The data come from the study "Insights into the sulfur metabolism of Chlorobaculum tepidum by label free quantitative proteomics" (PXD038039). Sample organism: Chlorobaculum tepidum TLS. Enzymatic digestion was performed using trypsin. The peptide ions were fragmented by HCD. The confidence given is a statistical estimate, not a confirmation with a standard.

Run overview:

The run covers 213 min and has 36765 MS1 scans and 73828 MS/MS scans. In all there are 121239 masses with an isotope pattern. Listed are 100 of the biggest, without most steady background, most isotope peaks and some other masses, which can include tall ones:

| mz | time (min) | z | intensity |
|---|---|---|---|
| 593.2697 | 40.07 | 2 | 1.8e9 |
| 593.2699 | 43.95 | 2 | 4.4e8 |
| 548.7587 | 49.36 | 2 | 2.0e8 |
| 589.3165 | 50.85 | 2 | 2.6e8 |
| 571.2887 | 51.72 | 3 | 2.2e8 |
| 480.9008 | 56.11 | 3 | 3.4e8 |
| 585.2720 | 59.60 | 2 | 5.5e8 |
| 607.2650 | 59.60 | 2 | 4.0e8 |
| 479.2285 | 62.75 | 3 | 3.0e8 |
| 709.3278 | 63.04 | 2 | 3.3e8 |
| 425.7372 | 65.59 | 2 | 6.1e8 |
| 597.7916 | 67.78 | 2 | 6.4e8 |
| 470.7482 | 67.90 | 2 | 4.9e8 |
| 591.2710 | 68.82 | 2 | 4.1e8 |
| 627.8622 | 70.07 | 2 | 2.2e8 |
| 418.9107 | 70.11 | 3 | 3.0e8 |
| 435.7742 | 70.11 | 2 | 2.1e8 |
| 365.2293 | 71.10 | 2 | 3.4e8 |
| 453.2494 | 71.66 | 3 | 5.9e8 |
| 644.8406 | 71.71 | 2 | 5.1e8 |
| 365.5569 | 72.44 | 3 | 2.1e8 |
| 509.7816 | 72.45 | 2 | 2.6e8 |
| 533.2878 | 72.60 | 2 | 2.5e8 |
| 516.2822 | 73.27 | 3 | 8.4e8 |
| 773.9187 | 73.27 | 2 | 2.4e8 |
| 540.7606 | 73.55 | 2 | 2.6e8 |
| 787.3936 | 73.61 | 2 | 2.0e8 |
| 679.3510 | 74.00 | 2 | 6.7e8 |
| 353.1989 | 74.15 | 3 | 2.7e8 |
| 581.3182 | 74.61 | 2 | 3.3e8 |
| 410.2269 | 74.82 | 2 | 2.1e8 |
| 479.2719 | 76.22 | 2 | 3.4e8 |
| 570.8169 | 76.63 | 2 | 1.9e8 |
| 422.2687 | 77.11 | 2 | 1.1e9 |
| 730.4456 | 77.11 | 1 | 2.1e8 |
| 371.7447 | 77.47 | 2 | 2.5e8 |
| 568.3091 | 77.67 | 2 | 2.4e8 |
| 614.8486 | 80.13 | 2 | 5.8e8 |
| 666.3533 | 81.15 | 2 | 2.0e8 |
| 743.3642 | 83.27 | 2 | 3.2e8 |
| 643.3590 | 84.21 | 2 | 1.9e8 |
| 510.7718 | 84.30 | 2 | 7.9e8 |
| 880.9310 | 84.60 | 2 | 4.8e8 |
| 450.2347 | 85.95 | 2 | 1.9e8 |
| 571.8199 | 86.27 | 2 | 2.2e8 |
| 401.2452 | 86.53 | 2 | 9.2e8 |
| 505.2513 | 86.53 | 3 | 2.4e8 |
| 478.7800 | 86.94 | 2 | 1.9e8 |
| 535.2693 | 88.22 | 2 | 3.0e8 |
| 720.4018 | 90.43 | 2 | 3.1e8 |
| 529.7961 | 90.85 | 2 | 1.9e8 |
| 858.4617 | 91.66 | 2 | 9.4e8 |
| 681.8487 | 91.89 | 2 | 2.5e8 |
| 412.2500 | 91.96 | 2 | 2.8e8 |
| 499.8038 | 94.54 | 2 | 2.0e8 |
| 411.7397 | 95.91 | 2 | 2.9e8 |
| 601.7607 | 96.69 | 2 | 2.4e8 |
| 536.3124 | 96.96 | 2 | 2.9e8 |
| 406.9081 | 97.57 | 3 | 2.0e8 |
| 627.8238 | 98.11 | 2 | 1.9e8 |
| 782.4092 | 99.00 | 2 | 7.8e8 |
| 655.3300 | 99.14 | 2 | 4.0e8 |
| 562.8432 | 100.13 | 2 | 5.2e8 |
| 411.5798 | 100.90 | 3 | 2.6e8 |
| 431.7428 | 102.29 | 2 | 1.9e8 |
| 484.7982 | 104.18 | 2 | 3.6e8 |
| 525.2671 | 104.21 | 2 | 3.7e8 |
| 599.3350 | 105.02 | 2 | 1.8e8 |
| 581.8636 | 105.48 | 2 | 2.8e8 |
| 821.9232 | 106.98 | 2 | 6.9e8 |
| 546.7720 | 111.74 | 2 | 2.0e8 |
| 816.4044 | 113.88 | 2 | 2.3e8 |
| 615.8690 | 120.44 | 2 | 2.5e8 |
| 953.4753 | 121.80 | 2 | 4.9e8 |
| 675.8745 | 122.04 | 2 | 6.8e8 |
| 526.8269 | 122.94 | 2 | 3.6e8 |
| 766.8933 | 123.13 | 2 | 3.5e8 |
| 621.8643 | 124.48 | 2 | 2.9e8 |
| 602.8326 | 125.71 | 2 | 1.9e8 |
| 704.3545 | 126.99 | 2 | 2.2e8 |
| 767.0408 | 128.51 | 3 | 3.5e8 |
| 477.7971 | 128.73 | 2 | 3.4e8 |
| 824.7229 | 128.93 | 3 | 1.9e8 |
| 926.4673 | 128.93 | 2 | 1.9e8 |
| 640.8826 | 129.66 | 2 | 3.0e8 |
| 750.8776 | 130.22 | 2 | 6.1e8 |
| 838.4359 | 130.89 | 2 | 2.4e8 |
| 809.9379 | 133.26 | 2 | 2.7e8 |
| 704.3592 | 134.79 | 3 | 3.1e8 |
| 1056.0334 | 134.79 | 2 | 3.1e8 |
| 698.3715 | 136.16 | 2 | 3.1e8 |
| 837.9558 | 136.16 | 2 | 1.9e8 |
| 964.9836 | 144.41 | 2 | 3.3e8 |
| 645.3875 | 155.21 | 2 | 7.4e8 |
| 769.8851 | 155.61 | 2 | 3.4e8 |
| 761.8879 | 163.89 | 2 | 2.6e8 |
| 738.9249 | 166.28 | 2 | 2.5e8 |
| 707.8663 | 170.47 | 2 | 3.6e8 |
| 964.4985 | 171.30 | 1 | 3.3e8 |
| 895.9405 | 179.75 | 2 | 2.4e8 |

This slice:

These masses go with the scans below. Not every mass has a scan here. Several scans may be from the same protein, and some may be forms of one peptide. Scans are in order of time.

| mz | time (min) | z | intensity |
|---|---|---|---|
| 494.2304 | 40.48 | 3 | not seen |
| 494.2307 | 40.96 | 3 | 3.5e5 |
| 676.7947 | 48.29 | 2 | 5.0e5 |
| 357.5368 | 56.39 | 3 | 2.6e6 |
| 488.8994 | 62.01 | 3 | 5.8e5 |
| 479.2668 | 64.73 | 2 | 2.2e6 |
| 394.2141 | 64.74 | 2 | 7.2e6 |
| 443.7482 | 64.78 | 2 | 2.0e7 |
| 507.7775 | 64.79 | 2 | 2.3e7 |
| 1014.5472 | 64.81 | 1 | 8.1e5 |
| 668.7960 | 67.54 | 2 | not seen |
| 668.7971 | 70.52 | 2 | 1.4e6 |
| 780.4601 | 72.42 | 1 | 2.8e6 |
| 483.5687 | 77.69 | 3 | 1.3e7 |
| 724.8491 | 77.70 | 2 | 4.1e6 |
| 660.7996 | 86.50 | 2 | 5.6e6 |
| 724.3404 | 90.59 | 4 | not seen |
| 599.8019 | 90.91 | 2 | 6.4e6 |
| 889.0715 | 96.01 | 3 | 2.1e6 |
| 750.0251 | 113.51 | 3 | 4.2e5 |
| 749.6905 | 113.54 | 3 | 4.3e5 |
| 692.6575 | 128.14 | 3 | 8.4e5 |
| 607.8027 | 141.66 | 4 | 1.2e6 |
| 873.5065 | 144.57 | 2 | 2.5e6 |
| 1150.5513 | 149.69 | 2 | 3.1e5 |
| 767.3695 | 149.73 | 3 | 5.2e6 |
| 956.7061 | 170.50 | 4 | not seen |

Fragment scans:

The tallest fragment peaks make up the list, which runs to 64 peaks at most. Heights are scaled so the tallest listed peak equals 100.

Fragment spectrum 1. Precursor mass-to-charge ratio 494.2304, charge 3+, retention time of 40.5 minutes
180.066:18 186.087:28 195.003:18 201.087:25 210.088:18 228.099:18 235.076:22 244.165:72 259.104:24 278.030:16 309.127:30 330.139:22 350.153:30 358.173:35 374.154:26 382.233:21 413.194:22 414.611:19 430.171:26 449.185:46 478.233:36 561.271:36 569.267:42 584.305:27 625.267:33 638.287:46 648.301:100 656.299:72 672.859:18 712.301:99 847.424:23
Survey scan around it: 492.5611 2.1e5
Best match: KNDPGGSLSM[+15.9949]SM[+15.9949]PK (0.99)
Source protein: N-acetylmuramoyl-L-alanine amidase (CT1225, Q8KD30)
Marked peaks:
244.165: y2
478.233: y4
625.267: y5
712.301: y6
413.194: y7^2
358.173: b3
569.267: b6
656.299: b7
561.271: y5-64
648.301: y6-64
638.287: b7-18
235.076: SM[+15.9949] internal

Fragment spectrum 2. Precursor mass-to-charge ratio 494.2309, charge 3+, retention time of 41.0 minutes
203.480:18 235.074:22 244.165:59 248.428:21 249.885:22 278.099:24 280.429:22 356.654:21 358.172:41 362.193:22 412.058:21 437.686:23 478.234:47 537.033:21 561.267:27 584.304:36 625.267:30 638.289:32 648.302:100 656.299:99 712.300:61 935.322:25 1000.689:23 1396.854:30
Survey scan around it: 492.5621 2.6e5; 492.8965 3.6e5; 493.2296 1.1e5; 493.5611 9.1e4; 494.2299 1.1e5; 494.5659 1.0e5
Same precursor as scan 1. The peaks in common include scan 1's b3, b7, y2, y4, y5 and y6.
Best match: KNDPGGSLSM[+15.9949]SM[+15.9949]PK (0.90)
Source protein: N-acetylmuramoyl-L-alanine amidase (CT1225, Q8KD30)
Marked peaks:
244.165: y2
478.234: y4
625.267: y5
712.300: y6
356.654: y6^2
358.172: b3
656.299: b7
561.267: y5-64
648.302: y6-64
638.289: b7-18
235.074: SM[+15.9949] internal

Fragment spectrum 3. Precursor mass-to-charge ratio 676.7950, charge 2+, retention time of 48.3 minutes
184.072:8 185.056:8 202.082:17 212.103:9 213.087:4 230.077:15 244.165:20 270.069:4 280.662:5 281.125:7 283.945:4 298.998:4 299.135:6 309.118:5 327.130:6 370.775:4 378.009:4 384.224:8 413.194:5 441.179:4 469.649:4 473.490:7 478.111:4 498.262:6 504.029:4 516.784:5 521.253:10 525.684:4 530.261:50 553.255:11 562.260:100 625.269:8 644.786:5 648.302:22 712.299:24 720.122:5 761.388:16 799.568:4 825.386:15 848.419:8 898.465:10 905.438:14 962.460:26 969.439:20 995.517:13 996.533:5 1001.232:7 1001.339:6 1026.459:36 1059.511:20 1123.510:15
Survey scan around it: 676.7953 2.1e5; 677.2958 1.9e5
Against scan 1, the neutral mass is about 128.09 Da lighter. The peaks in common include that scan's y2, y5, y6 and y7^2. Moved by the same mass: that scan's b3 to 230.077 (b2 here).
Best match: NDPGGSLSM[+15.9949]SM[+15.9949]PK (0.99)
Source protein: N-acetylmuramoyl-L-alanine amidase (CT1225, Q8KD30)
Marked peaks:
244.165: y2
625.269: y5
712.299: y6
825.386: y7
413.194: y7^2
969.439: y9
1026.459: y10
1123.510: y11
562.260: y11^2
230.077: b2
327.130: b3
648.302: y6-64
761.388: y7-64
848.419: y8-64
905.438: y9-64
962.460: y10-64
1059.511: y11-64
530.261: y11-64^2
553.255: y11-18^2
309.118: b3-18
202.082: a2
299.135: a3
212.103: PGG internal
213.087: DP internal

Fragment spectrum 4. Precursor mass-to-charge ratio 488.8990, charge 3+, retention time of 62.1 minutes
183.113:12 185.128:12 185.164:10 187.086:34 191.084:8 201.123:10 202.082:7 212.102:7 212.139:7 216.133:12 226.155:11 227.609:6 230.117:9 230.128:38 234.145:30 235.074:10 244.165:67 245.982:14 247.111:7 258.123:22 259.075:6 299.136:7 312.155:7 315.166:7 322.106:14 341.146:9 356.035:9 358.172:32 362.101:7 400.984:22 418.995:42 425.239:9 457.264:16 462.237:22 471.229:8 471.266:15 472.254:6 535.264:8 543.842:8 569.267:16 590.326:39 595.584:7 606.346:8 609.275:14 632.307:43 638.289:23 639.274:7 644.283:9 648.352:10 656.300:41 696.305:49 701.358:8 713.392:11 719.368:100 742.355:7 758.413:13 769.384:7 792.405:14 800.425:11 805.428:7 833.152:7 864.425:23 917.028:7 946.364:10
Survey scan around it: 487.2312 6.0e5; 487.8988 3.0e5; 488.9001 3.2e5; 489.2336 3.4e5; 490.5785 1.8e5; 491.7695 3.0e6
Relative to scan 1, this peptide measures about 15.99 Da lighter. Recurring here: scan 1's b3, b6, b7 and y2. Shifted by that mass: that scan's y4 to 462.237, y5 to 609.275, y6 to 696.305.
Best match: KNDPGGSLSM[+15.9949]SMPK (0.95)
Source protein: N-acetylmuramoyl-L-alanine amidase (CT1225, Q8KD30)
Marked peaks:
244.165: y2
462.237: y4
609.275: y5
696.305: y6
358.172: b3
569.267: b6
656.300: b7
769.384: b8
226.155: y2-18
632.307: y6-64
341.146: b3-17
638.289: b7-18
639.274: b7-17
202.082: GGS internal
212.102: PGG internal
299.136: PGGS internal
315.166: GGSL internal
322.106: SM[+15.9949]S internal

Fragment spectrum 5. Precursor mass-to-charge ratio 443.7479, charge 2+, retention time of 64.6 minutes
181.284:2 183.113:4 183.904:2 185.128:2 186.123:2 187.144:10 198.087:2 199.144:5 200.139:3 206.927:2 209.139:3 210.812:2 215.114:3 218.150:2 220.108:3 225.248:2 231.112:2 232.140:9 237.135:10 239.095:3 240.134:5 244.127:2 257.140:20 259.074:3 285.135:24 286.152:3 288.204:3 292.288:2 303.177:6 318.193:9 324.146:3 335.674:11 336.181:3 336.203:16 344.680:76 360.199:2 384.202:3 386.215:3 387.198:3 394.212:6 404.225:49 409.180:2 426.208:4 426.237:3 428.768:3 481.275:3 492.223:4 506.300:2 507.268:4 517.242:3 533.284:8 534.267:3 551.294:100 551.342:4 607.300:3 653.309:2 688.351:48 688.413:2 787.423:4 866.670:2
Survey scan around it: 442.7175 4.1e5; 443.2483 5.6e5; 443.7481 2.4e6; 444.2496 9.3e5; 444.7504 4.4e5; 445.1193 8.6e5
Best match: VVHFTAGR (0.99)
Source protein: N-acetylmuramoyl-L-alanine amidase (CT1225, Q8KD30)
Marked peaks:
232.140: y2
303.177: y3
404.225: y4
551.294: y5
688.351: y6
344.680: y6^2
787.423: y7
394.212: y7^2
199.144: b2
336.203: b3
215.114: y2-17
286.152: y3-17
386.215: y4-18
387.198: y4-17
533.284: y5-18
534.267: y5-17
335.674: y6-18^2
318.193: b3-18
209.139: VH-28 internal
237.135: VH internal
257.140: HF-28 internal
285.135: HF internal
384.202: VHF internal

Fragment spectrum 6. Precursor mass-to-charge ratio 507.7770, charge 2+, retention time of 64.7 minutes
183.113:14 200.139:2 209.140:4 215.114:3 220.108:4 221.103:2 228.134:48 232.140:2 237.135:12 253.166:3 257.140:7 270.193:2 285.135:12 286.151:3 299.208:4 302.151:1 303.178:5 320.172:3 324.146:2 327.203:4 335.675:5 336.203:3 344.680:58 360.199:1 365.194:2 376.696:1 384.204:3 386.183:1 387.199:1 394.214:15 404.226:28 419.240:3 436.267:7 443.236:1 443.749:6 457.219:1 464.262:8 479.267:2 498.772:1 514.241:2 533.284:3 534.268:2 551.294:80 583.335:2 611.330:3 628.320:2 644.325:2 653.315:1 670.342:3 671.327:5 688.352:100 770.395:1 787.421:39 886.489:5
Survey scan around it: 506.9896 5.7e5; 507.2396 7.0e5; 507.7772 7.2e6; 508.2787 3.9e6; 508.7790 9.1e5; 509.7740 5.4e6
Relative to scan 5, the neutral mass is about 128.06 Da heavier. The two peak together, so the shorter may have broken off the longer in the ion source. Recurring here: that scan's y2, y3, y4, y5, y6, y6^2, y7 and y7^2. Shifted by that mass: that scan's b2 to 327.203 (b4 here), b3 to 464.262 (b5 here).
Best match: GAVVHFTAGR (0.99)
Source protein: N-acetylmuramoyl-L-alanine amidase (CT1225, Q8KD30)
Marked peaks:
232.140: y2
303.178: y3
404.226: y4
551.294: y5
688.352: y6
344.680: y6^2
787.421: y7
394.214: y7^2
886.489: y8
443.749: y8^2
479.267: y9^2
228.134: b3
327.203: b4
464.262: b5
611.330: b6
215.114: y2-17
286.151: y3-17
387.199: y4-17
533.284: y5-18
534.268: y5-17
670.342: y6-18
671.327: y6-17
335.675: y6-18^2
770.395: y7-17
200.139: a3
299.208: a4
436.267: a5
583.335: a6
498.772: prec-18^2
209.140: VH-28 internal
237.135: VH internal
257.140: HF-28 internal
285.135: HF internal
336.203: VVH internal
384.204: VHF internal
386.183: HFT internal
457.219: HFTA internal

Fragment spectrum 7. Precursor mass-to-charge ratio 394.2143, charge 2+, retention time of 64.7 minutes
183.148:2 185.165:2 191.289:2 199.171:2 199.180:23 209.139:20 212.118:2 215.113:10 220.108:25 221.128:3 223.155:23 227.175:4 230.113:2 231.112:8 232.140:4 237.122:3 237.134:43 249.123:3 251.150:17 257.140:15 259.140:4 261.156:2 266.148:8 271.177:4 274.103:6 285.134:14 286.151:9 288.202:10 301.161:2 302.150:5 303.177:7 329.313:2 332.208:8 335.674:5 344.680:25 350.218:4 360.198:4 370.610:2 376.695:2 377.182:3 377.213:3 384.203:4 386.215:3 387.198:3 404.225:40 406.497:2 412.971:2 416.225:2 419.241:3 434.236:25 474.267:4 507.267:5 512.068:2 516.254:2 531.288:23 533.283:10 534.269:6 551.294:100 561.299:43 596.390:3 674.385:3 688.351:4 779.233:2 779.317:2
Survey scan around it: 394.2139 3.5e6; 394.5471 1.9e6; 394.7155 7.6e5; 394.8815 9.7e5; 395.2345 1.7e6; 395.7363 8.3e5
Relative to scan 5, the neutral mass is about 99.07 Da lighter. Shared peaks include scan 5's y2, y3, y4, y5, y6 and y6^2. Moved by the same mass: scan 5's b3 to 237.134 (b2 here).
Best match: VHFTAGR (0.99)
Source protein: N-acetylmuramoyl-L-alanine amidase (CT1225, Q8KD30)
Marked peaks:
232.140: y2
303.177: y3
404.225: y4
551.294: y5
688.351: y6
344.680: y6^2
237.134: b2
384.203: b3
215.113: y2-17
286.151: y3-17
386.215: y4-18
387.198: y4-17
533.283: y5-18
534.269: y5-17
335.674: y6-18^2
209.139: a2
221.128: FT-28 internal
230.113: TAG internal
231.112: FT-18 internal
249.123: FT internal
257.140: HF-28 internal
285.134: HF internal
377.182: FTAG internal

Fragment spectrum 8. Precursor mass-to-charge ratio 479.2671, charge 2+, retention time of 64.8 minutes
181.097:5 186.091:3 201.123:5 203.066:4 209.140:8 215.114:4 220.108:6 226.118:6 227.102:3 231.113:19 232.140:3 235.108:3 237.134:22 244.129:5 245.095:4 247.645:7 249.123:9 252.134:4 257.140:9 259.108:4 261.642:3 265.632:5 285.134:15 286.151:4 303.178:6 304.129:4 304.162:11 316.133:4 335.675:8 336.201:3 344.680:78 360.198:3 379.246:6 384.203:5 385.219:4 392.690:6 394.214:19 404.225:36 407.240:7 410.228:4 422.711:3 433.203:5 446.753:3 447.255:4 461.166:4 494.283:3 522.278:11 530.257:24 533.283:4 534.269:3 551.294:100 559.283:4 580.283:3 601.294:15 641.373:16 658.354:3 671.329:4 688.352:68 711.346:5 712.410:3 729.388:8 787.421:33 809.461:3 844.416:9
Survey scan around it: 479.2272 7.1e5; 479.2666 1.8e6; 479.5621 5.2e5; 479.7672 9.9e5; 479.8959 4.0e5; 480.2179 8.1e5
Against scan 6, this peptide measures about 57.02 Da lighter. Shared peaks include scan 6's y2, y3, y4, y5, y6, y6^2, y7 and y7^2. Shifted by that mass: scan 6's b5 to 407.240 (b4 here).
Best match: AVVHFTAGR (0.99)
Source protein: N-acetylmuramoyl-L-alanine amidase (CT1225, Q8KD30)
Marked peaks:
232.140: y2
303.178: y3
404.225: y4
551.294: y5
688.352: y6
344.680: y6^2
787.421: y7
394.214: y7^2
407.240: b4
215.114: y2-17
286.151: y3-17
533.283: y5-18
534.269: y5-17
671.329: y6-17
335.675: y6-18^2
379.246: a4
209.140: VH-28 internal
231.113: FT-18 internal
237.134: VH internal
249.123: FT internal
257.140: HF-28 internal
285.134: HF internal
336.201: VVH internal
384.203: VHF internal

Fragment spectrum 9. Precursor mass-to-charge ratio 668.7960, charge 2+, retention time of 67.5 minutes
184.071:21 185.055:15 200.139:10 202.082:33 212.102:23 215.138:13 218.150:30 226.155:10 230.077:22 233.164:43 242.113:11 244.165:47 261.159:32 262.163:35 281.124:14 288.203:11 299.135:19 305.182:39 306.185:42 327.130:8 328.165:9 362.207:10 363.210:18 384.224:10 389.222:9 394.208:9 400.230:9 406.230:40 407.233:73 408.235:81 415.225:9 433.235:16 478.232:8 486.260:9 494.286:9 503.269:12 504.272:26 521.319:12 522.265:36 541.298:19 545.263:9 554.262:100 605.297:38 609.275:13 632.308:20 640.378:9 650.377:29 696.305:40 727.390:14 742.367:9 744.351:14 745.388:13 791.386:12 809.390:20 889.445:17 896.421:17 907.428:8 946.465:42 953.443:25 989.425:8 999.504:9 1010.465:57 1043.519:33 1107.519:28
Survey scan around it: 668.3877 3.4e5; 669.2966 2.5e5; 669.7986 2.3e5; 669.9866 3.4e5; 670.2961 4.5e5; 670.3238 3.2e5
Against scan 3, this peptide measures about 16.00 Da lighter. Recurring here: scan 3's b2, b3 and y2. Moved by the same mass: scan 3's y5 to 609.275, y6 to 696.305, y7 to 809.390, y9 to 953.443, y10 to 1010.465.
Best match: NDPGGSLSMSM[+15.9949]PK (0.85) or NDPGGSLSM[+15.9949]SMPK (0.10)
Source protein: N-acetylmuramoyl-L-alanine amidase (CT1225, Q8KD30)
Marked peaks for the first candidate:
244.165: y2
478.232: y4
609.275: y5
696.305: y6
809.390: y7
896.421: y8
953.443: y9
1010.465: y10
1107.519: y11
554.262: y11^2
230.077: b2
327.130: b3
226.155: y2-18
632.308: y6-64
745.388: y7-64
791.386: y7-18
889.445: y9-64
946.465: y10-64
1043.519: y11-64
522.265: y11-64^2
202.082: a2
299.135: a3
212.102: PGG internal

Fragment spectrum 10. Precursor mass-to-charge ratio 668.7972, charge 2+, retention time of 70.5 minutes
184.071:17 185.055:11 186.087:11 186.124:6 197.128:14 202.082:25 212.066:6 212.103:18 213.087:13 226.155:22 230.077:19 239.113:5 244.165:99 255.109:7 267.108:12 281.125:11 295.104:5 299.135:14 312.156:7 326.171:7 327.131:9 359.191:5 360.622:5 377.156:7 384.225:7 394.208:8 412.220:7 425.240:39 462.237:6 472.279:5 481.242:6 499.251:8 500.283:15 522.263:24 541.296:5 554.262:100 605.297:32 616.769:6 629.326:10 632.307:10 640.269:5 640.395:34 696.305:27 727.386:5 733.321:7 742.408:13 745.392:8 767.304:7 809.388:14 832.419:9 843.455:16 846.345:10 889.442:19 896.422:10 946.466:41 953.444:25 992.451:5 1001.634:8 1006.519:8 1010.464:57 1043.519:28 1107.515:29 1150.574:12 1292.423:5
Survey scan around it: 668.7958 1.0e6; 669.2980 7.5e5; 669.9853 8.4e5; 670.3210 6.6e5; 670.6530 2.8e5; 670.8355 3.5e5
Same precursor as scan 9, but 3 min later. A modification may sit on another residue here, which would move the fragments between the two sites. Shared peaks include that scan's y2, y6, y7, y8, y9, y10, y11 and y11^2.
Best match: NDPGGSLSM[+15.9949]SMPK (0.95)
Source protein: N-acetylmuramoyl-L-alanine amidase (CT1225, Q8KD30)
Marked peaks:
244.165: y2
462.237: y4
696.305: y6
809.388: y7
896.422: y8
953.444: y9
1010.464: y10
1107.515: y11
554.262: y11^2
230.077: b2
327.131: b3
226.155: y2-18
632.307: y6-64
745.392: y7-64
832.419: y8-64
889.442: y9-64
946.466: y10-64
992.451: y10-18
1043.519: y11-64
522.263: y11-64^2
212.066: b2-18
202.082: a2
299.135: a3
212.103: PGG internal
213.087: DP internal
412.220: PGGSL internal
499.251: PGGSLS internal

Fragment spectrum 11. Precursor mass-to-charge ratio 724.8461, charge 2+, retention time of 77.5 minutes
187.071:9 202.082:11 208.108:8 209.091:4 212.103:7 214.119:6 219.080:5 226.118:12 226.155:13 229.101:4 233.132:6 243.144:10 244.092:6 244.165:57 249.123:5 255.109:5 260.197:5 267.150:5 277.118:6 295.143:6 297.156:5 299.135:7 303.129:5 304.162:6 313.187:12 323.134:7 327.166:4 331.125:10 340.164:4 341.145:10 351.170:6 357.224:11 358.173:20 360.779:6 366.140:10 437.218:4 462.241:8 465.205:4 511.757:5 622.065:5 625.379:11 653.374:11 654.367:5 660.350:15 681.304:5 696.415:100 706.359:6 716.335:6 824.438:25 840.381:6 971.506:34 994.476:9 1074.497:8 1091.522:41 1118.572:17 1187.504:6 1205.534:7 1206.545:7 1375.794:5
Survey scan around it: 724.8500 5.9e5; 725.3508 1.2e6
Relative to scan 4, the neutral mass is about 16.00 Da lighter. Shared peaks include scan 4's b3, y2 and y4.
Best match: KNDPGGSLSMSMPK (0.90)
Source protein: N-acetylmuramoyl-L-alanine amidase (CT1225, Q8KD30)
Marked peaks:
244.165: y2
462.241: y4
994.476: y10
1091.522: y11
1206.545: y12
243.144: b2
358.173: b3
1074.497: b11
1205.534: b12
226.155: y2-18
226.118: b2-17
340.164: b3-18
341.145: b3-17
437.218: b4-18
1187.504: b12-18
716.335: prec-17^2
202.082: GGS internal
212.103: PGG internal
299.135: PGGS internal

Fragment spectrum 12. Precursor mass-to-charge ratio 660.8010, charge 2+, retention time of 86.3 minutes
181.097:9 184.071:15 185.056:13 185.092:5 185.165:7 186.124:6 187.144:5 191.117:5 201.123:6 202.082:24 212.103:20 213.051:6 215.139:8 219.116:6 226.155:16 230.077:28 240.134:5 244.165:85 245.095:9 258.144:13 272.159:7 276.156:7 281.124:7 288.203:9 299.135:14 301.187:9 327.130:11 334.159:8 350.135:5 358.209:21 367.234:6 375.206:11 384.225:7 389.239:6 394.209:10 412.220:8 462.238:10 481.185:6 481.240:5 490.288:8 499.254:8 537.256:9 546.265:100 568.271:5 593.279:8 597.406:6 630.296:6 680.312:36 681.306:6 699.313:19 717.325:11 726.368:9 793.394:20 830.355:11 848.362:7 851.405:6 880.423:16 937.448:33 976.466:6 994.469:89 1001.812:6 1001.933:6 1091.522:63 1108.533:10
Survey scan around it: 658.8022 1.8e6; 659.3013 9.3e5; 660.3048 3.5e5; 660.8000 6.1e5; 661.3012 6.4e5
Against scan 9, this peptide measures about 15.99 Da lighter. The peaks in common include that scan's b2, b3 and y2. Moved by the same mass: scan 9's y4 to 462.238, y5 to 593.279, y6 to 680.312, y7 to 793.394, y8 to 880.423.
Best match: NDPGGSLSMSMPK (0.99)
Source protein: N-acetylmuramoyl-L-alanine amidase (CT1225, Q8KD30)
Marked peaks:
244.165: y2
375.206: y3
462.238: y4
593.279: y5
680.312: y6
793.394: y7
880.423: y8
937.448: y9
994.469: y10
1091.522: y11
546.265: y11^2
230.077: b2
327.130: b3
226.155: y2-18
976.466: y10-18
537.256: y11-18^2
213.051: b2-17
202.082: a2
299.135: a3
201.123: SL internal
212.103: PGG internal
240.134: GSL-18 internal
258.144: GSL internal
412.220: PGGSL internal
499.254: PGGSLS internal

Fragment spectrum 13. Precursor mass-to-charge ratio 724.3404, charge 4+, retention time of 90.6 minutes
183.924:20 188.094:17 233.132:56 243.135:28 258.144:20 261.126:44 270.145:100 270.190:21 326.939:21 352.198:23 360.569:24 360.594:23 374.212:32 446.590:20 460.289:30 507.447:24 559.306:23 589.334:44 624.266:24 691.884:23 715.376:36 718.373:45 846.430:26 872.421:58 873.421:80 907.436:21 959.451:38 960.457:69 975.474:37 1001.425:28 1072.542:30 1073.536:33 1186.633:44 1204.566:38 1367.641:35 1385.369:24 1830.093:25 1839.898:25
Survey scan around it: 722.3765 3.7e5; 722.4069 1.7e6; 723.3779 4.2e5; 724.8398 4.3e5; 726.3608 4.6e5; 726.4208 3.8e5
Best match: TKTDNQQAGYYEKYTQEQEEALTR (0.90)
Source protein: N-acetylmuramoyl-L-alanine amidase (CT1225, Q8KD30)
Marked peaks:
460.289: y4
589.334: y5
718.373: y6
846.430: y7
975.474: y8
1204.566: y10
1367.641: y11
Probable second peptide in the scan: M[+15.9949]ILLSPQEQQSR/2 at m/z 723.38, with b2 261.126, b3 374.212, y7 872.421, y8 959.451, y9 1072.542

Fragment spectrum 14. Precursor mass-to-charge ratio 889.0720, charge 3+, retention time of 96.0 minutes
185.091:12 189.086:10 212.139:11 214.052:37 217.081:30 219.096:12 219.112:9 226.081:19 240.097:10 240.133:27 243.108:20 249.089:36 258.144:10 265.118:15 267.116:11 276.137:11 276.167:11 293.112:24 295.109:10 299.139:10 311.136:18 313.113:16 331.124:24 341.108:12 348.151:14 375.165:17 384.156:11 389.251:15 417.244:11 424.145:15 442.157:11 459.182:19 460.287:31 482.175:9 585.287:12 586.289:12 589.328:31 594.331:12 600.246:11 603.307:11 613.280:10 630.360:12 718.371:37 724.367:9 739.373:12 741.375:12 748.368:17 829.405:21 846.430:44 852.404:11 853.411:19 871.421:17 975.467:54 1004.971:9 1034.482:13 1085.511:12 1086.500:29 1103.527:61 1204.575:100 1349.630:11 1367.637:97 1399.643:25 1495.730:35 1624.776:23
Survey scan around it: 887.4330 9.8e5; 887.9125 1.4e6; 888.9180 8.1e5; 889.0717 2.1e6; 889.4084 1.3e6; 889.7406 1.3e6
Against scan 13, the neutral mass is about 229.14 Da lighter. The peaks in common include that scan's y4, y5, y6, y7, y8, y10 and y11.
Best match: TDNQQAGYYEKYTQEQEEALTR (0.99)
Source protein: N-acetylmuramoyl-L-alanine amidase (CT1225, Q8KD30)
Marked peaks:
276.167: y2
389.251: y3
460.287: y4
589.328: y5
718.371: y6
846.430: y7
975.467: y8
1103.527: y9
1204.575: y10
1367.637: y11
1495.730: y12
748.368: y12^2
1624.776: y13
217.081: b2
331.124: b3
459.182: b4
829.405: y7-17
1085.511: y9-18
1086.500: y9-17
1349.630: y11-18
313.113: b3-18
442.157: b4-17
189.086: a2
240.133: EK-18 internal
243.108: NQ internal
258.144: EK internal
265.118: YT internal
293.112: YE internal
384.156: GYY internal

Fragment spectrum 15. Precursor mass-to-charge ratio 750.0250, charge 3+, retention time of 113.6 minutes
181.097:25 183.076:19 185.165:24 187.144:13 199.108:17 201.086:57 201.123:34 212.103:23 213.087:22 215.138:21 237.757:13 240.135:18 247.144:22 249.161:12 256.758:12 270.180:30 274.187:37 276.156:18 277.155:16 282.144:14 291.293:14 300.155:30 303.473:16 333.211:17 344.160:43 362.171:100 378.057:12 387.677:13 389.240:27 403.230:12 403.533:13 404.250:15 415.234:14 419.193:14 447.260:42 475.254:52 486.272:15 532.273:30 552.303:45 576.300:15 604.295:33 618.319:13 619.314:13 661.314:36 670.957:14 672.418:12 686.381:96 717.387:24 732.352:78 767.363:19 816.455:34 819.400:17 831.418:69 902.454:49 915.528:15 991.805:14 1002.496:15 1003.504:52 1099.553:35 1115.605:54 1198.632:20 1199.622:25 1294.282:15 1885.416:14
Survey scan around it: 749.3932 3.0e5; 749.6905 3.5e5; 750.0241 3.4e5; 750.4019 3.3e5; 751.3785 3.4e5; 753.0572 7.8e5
Best match: EGSTYKTWYQTAVAEEEVR isolated at M+1 (0.99)
Source protein: N-acetylmuramoyl-L-alanine amidase (CT1225, Q8KD30)
Marked peaks:
274.187: y2
403.230: y3
532.273: y4
661.314: y5
732.352: y6
831.418: y7
902.454: y8
1003.504: y9
767.363: b7
282.144: VAE-18 internal
300.155: VAE internal

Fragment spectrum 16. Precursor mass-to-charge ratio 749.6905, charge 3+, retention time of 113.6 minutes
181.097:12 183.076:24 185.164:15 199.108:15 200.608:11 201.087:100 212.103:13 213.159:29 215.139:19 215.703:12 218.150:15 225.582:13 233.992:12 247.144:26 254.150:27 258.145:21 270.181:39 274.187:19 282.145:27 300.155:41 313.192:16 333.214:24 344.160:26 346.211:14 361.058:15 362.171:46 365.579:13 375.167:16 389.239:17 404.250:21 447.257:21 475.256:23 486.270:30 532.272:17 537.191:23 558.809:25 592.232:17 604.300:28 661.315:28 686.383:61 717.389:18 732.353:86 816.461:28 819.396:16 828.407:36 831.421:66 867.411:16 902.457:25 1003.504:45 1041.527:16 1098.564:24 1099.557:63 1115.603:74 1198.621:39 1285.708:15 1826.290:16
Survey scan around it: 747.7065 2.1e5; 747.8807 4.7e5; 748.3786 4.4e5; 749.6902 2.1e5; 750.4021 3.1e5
Best match: EGSTYKTWYQTAVAEEEVR (0.90)
Source protein: N-acetylmuramoyl-L-alanine amidase (CT1225, Q8KD30)
Marked peaks:
274.187: y2
532.272: y4
661.315: y5
732.353: y6
831.421: y7
902.457: y8
1003.504: y9

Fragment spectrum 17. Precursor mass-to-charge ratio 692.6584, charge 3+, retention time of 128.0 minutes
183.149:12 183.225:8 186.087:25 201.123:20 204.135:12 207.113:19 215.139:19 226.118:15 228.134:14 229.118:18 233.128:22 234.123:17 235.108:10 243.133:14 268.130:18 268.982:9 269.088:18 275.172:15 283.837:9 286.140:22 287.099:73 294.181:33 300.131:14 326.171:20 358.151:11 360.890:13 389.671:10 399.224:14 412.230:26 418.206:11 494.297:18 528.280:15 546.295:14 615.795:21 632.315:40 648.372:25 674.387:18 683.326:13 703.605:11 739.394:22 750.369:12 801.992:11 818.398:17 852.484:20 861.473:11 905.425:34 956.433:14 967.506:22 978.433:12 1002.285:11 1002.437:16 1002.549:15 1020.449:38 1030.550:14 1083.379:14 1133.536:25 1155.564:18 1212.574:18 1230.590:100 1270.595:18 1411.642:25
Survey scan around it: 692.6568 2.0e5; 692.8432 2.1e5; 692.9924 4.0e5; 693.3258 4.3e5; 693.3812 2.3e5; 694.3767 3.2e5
Best match: DGNIGQNFPLDSWGYHAGK (0.99)
Source protein: N-acetylmuramoyl-L-alanine amidase (CT1225, Q8KD30)
Marked peaks:
204.135: y2
275.172: y3
412.230: y4
632.315: y6
818.398: y7
905.425: y8
1020.449: y9
1133.536: y10
1230.590: y11
615.795: y11^2
287.099: b3
1002.437: y9-18
1212.574: y11-18
269.088: b3-18
300.131: GQN internal
326.171: PLD internal
358.151: GYH internal

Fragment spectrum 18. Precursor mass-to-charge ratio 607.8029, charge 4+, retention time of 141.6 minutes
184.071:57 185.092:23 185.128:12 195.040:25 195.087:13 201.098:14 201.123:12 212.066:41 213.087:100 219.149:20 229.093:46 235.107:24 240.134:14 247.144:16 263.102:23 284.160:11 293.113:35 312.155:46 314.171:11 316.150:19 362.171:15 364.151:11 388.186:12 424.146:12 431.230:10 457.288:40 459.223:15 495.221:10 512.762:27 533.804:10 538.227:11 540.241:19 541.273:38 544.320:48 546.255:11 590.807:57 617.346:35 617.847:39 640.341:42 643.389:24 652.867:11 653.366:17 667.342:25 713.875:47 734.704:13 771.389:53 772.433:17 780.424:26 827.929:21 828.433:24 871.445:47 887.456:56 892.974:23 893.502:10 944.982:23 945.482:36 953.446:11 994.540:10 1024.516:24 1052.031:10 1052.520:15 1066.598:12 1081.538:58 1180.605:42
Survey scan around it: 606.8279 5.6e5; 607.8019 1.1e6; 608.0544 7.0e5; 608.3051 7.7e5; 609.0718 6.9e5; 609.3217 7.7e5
Best match: NNPDVFSLDFVVGHDEVSPGRK (0.99)
Source protein: N-acetylmuramoyl-L-alanine amidase (CT1225, Q8KD30)
Marked peaks:
457.288: y4
544.320: y5
643.389: y6
772.433: y7
887.456: y8
1024.516: y9
512.762: y9^2
1081.538: y10
541.273: y10^2
1180.605: y11
590.807: y11^2
640.341: y12^2
713.875: y13^2
771.389: y14^2
827.929: y15^2
871.445: y16^2
944.982: y17^2
1052.031: y19^2
229.093: b2
540.241: b5
212.066: b2-17
424.146: b4-17
201.098: a2
185.092: SP internal
195.087: GH internal
201.123: SL internal
213.087: PD internal
219.149: VF-28 internal
235.107: FS internal
247.144: VF internal
263.102: DF internal
284.160: VSP internal
312.155: PDV internal
316.150: SLD internal
362.171: DVF internal
459.223: PDVF internal
546.255: PDVFS internal
828.433: y15^2 13C
945.482: y17^2 13C

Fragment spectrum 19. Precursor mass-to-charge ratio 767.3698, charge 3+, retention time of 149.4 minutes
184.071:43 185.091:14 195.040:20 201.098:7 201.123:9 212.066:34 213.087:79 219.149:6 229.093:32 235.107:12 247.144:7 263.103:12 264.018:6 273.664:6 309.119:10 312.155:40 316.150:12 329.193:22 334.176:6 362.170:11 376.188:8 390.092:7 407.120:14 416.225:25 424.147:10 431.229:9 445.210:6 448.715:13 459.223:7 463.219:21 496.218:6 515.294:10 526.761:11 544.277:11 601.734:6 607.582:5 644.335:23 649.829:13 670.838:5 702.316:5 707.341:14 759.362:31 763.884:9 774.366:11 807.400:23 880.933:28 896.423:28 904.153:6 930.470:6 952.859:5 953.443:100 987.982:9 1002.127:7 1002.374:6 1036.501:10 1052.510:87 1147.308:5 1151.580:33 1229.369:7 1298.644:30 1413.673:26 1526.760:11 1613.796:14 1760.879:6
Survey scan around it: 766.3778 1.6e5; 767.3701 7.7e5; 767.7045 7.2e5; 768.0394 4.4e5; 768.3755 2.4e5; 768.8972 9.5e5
Against scan 18, the neutral mass is about 128.09 Da lighter. The peaks in common include scan 18's b2. Moved by the same mass: that scan's y4 to 329.193 (y3 here), y5 to 416.225 (y4 here), y6 to 515.294 (y5 here), y7 to 644.335 (y6 here), y8 to 759.362 (y7 here).
Best match: NNPDVFSLDFVVGHDEVSPGR (0.99)
Source protein: N-acetylmuramoyl-L-alanine amidase (CT1225, Q8KD30)
Marked peaks:
329.193: y3
416.225: y4
515.294: y5
644.335: y6
759.362: y7
896.423: y8
448.715: y8^2
953.443: y9
1052.510: y10
526.761: y10^2
1151.580: y11
1298.644: y12
649.829: y12^2
1413.673: y13
707.341: y13^2
1526.760: y14
763.884: y14^2
1613.796: y15
807.400: y15^2
880.933: y16^2
930.470: y17^2
987.982: y18^2
1036.501: y19^2
229.093: b2
212.066: b2-17
309.119: b3-17
424.147: b4-17
201.098: a2
185.091: SP internal
201.123: SL internal
213.087: PD internal
219.149: VF-28 internal
235.107: FS internal
247.144: VF internal
263.103: DF internal
312.155: PDV internal
316.150: SLD internal
334.176: VFS internal
362.170: DVF internal
376.188: LDF internal
459.223: PDVF internal
463.219: FSLD internal

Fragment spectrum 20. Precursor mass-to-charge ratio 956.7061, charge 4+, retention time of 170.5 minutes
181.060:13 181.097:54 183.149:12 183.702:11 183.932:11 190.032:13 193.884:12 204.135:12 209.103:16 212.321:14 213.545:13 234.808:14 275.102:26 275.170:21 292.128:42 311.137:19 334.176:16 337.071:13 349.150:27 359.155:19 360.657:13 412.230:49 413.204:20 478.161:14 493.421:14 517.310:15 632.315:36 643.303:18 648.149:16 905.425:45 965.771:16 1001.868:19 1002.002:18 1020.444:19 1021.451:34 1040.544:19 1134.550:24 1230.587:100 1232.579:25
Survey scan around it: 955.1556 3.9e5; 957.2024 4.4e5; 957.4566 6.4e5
Compared with scan 17, this peptide measures about 1747.84 Da heavier. Shared peaks include scan 17's y2, y3, y4, y6, y8, y9 and y11.
Best match: YQTEQGYLYFVIDKDGNIGQNFPLDSWGYHAGK (0.90)
Source protein: N-acetylmuramoyl-L-alanine amidase (CT1225, Q8KD30)
Marked peaks:
204.135: y2
275.170: y3
412.230: y4
632.315: y6
905.425: y8
1020.444: y9
1230.587: y11
292.128: b2
275.102: b2-17
334.176: GYL internal
349.150: QGY internal
359.155: QTE internal
413.204: PLDS internal

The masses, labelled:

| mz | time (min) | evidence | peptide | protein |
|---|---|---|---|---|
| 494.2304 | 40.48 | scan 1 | KNDPGGSLSM[+15.9949]SM[+15.9949]PK | N-acetylmuramoyl-L-alanine amidase (Q8KD30) |
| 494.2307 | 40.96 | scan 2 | KNDPGGSLSM[+15.9949]SM[+15.9949]PK | N-acetylmuramoyl-L-alanine amidase (Q8KD30) |
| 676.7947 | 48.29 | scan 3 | NDPGGSLSM[+15.9949]SM[+15.9949]PK | N-acetylmuramoyl-L-alanine amidase (Q8KD30) |
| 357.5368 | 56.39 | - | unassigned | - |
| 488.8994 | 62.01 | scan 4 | KNDPGGSLSM[+15.9949]SMPK | N-acetylmuramoyl-L-alanine amidase (Q8KD30) |
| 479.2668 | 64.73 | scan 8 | AVVHFTAGR | N-acetylmuramoyl-L-alanine amidase (Q8KD30) |
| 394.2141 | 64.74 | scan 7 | VHFTAGR | N-acetylmuramoyl-L-alanine amidase (Q8KD30) |
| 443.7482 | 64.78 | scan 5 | VVHFTAGR | N-acetylmuramoyl-L-alanine amidase (Q8KD30) |
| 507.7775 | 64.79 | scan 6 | GAVVHFTAGR | N-acetylmuramoyl-L-alanine amidase (Q8KD30) |
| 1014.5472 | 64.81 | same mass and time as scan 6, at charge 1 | GAVVHFTAGR | N-acetylmuramoyl-L-alanine amidase (Q8KD30) |
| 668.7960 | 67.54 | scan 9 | NDPGGSLSMSM[+15.9949]PK (site uncertain) | N-acetylmuramoyl-L-alanine amidase (Q8KD30) |
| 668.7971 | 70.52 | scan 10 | NDPGGSLSM[+15.9949]SMPK | N-acetylmuramoyl-L-alanine amidase (Q8KD30) |
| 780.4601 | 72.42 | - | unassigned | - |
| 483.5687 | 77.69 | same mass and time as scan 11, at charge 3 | KNDPGGSLSMSMPK | N-acetylmuramoyl-L-alanine amidase (Q8KD30) |
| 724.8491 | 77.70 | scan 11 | KNDPGGSLSMSMPK | N-acetylmuramoyl-L-alanine amidase (Q8KD30) |
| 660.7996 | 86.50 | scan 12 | NDPGGSLSMSMPK | N-acetylmuramoyl-L-alanine amidase (Q8KD30) |
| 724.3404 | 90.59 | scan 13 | TKTDNQQAGYYEKYTQEQEEALTR | N-acetylmuramoyl-L-alanine amidase (Q8KD30) |
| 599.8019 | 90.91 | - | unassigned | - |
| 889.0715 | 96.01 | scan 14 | TDNQQAGYYEKYTQEQEEALTR | N-acetylmuramoyl-L-alanine amidase (Q8KD30) |
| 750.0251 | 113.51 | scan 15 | EGSTYKTWYQTAVAEEEVR isolated at M+1 | N-acetylmuramoyl-L-alanine amidase (Q8KD30) |
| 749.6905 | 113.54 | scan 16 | EGSTYKTWYQTAVAEEEVR | N-acetylmuramoyl-L-alanine amidase (Q8KD30) |
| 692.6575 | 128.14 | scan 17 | DGNIGQNFPLDSWGYHAGK | N-acetylmuramoyl-L-alanine amidase (Q8KD30) |
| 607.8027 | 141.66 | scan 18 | NNPDVFSLDFVVGHDEVSPGRK | N-acetylmuramoyl-L-alanine amidase (Q8KD30) |
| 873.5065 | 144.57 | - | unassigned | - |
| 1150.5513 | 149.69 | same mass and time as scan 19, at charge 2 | NNPDVFSLDFVVGHDEVSPGR | N-acetylmuramoyl-L-alanine amidase (Q8KD30) |
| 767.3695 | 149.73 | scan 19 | NNPDVFSLDFVVGHDEVSPGR | N-acetylmuramoyl-L-alanine amidase (Q8KD30) |
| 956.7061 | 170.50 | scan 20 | YQTEQGYLYFVIDKDGNIGQNFPLDSWGYHAGK | N-acetylmuramoyl-L-alanine amidase (Q8KD30) |

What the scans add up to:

- Scans 1, 2, 3, 4, 5, 6, 7, 8, 9, 10, 11, 12, 13, 14, 15, 16, 17, 18, 19 and 20: 13 peptides of N-acetylmuramoyl-L-alanine amidase (CT1225, Q8KD30). These scans cover residues 82-91, 101-133, 161-179, 183-206 and 214-248 of its 258 residues.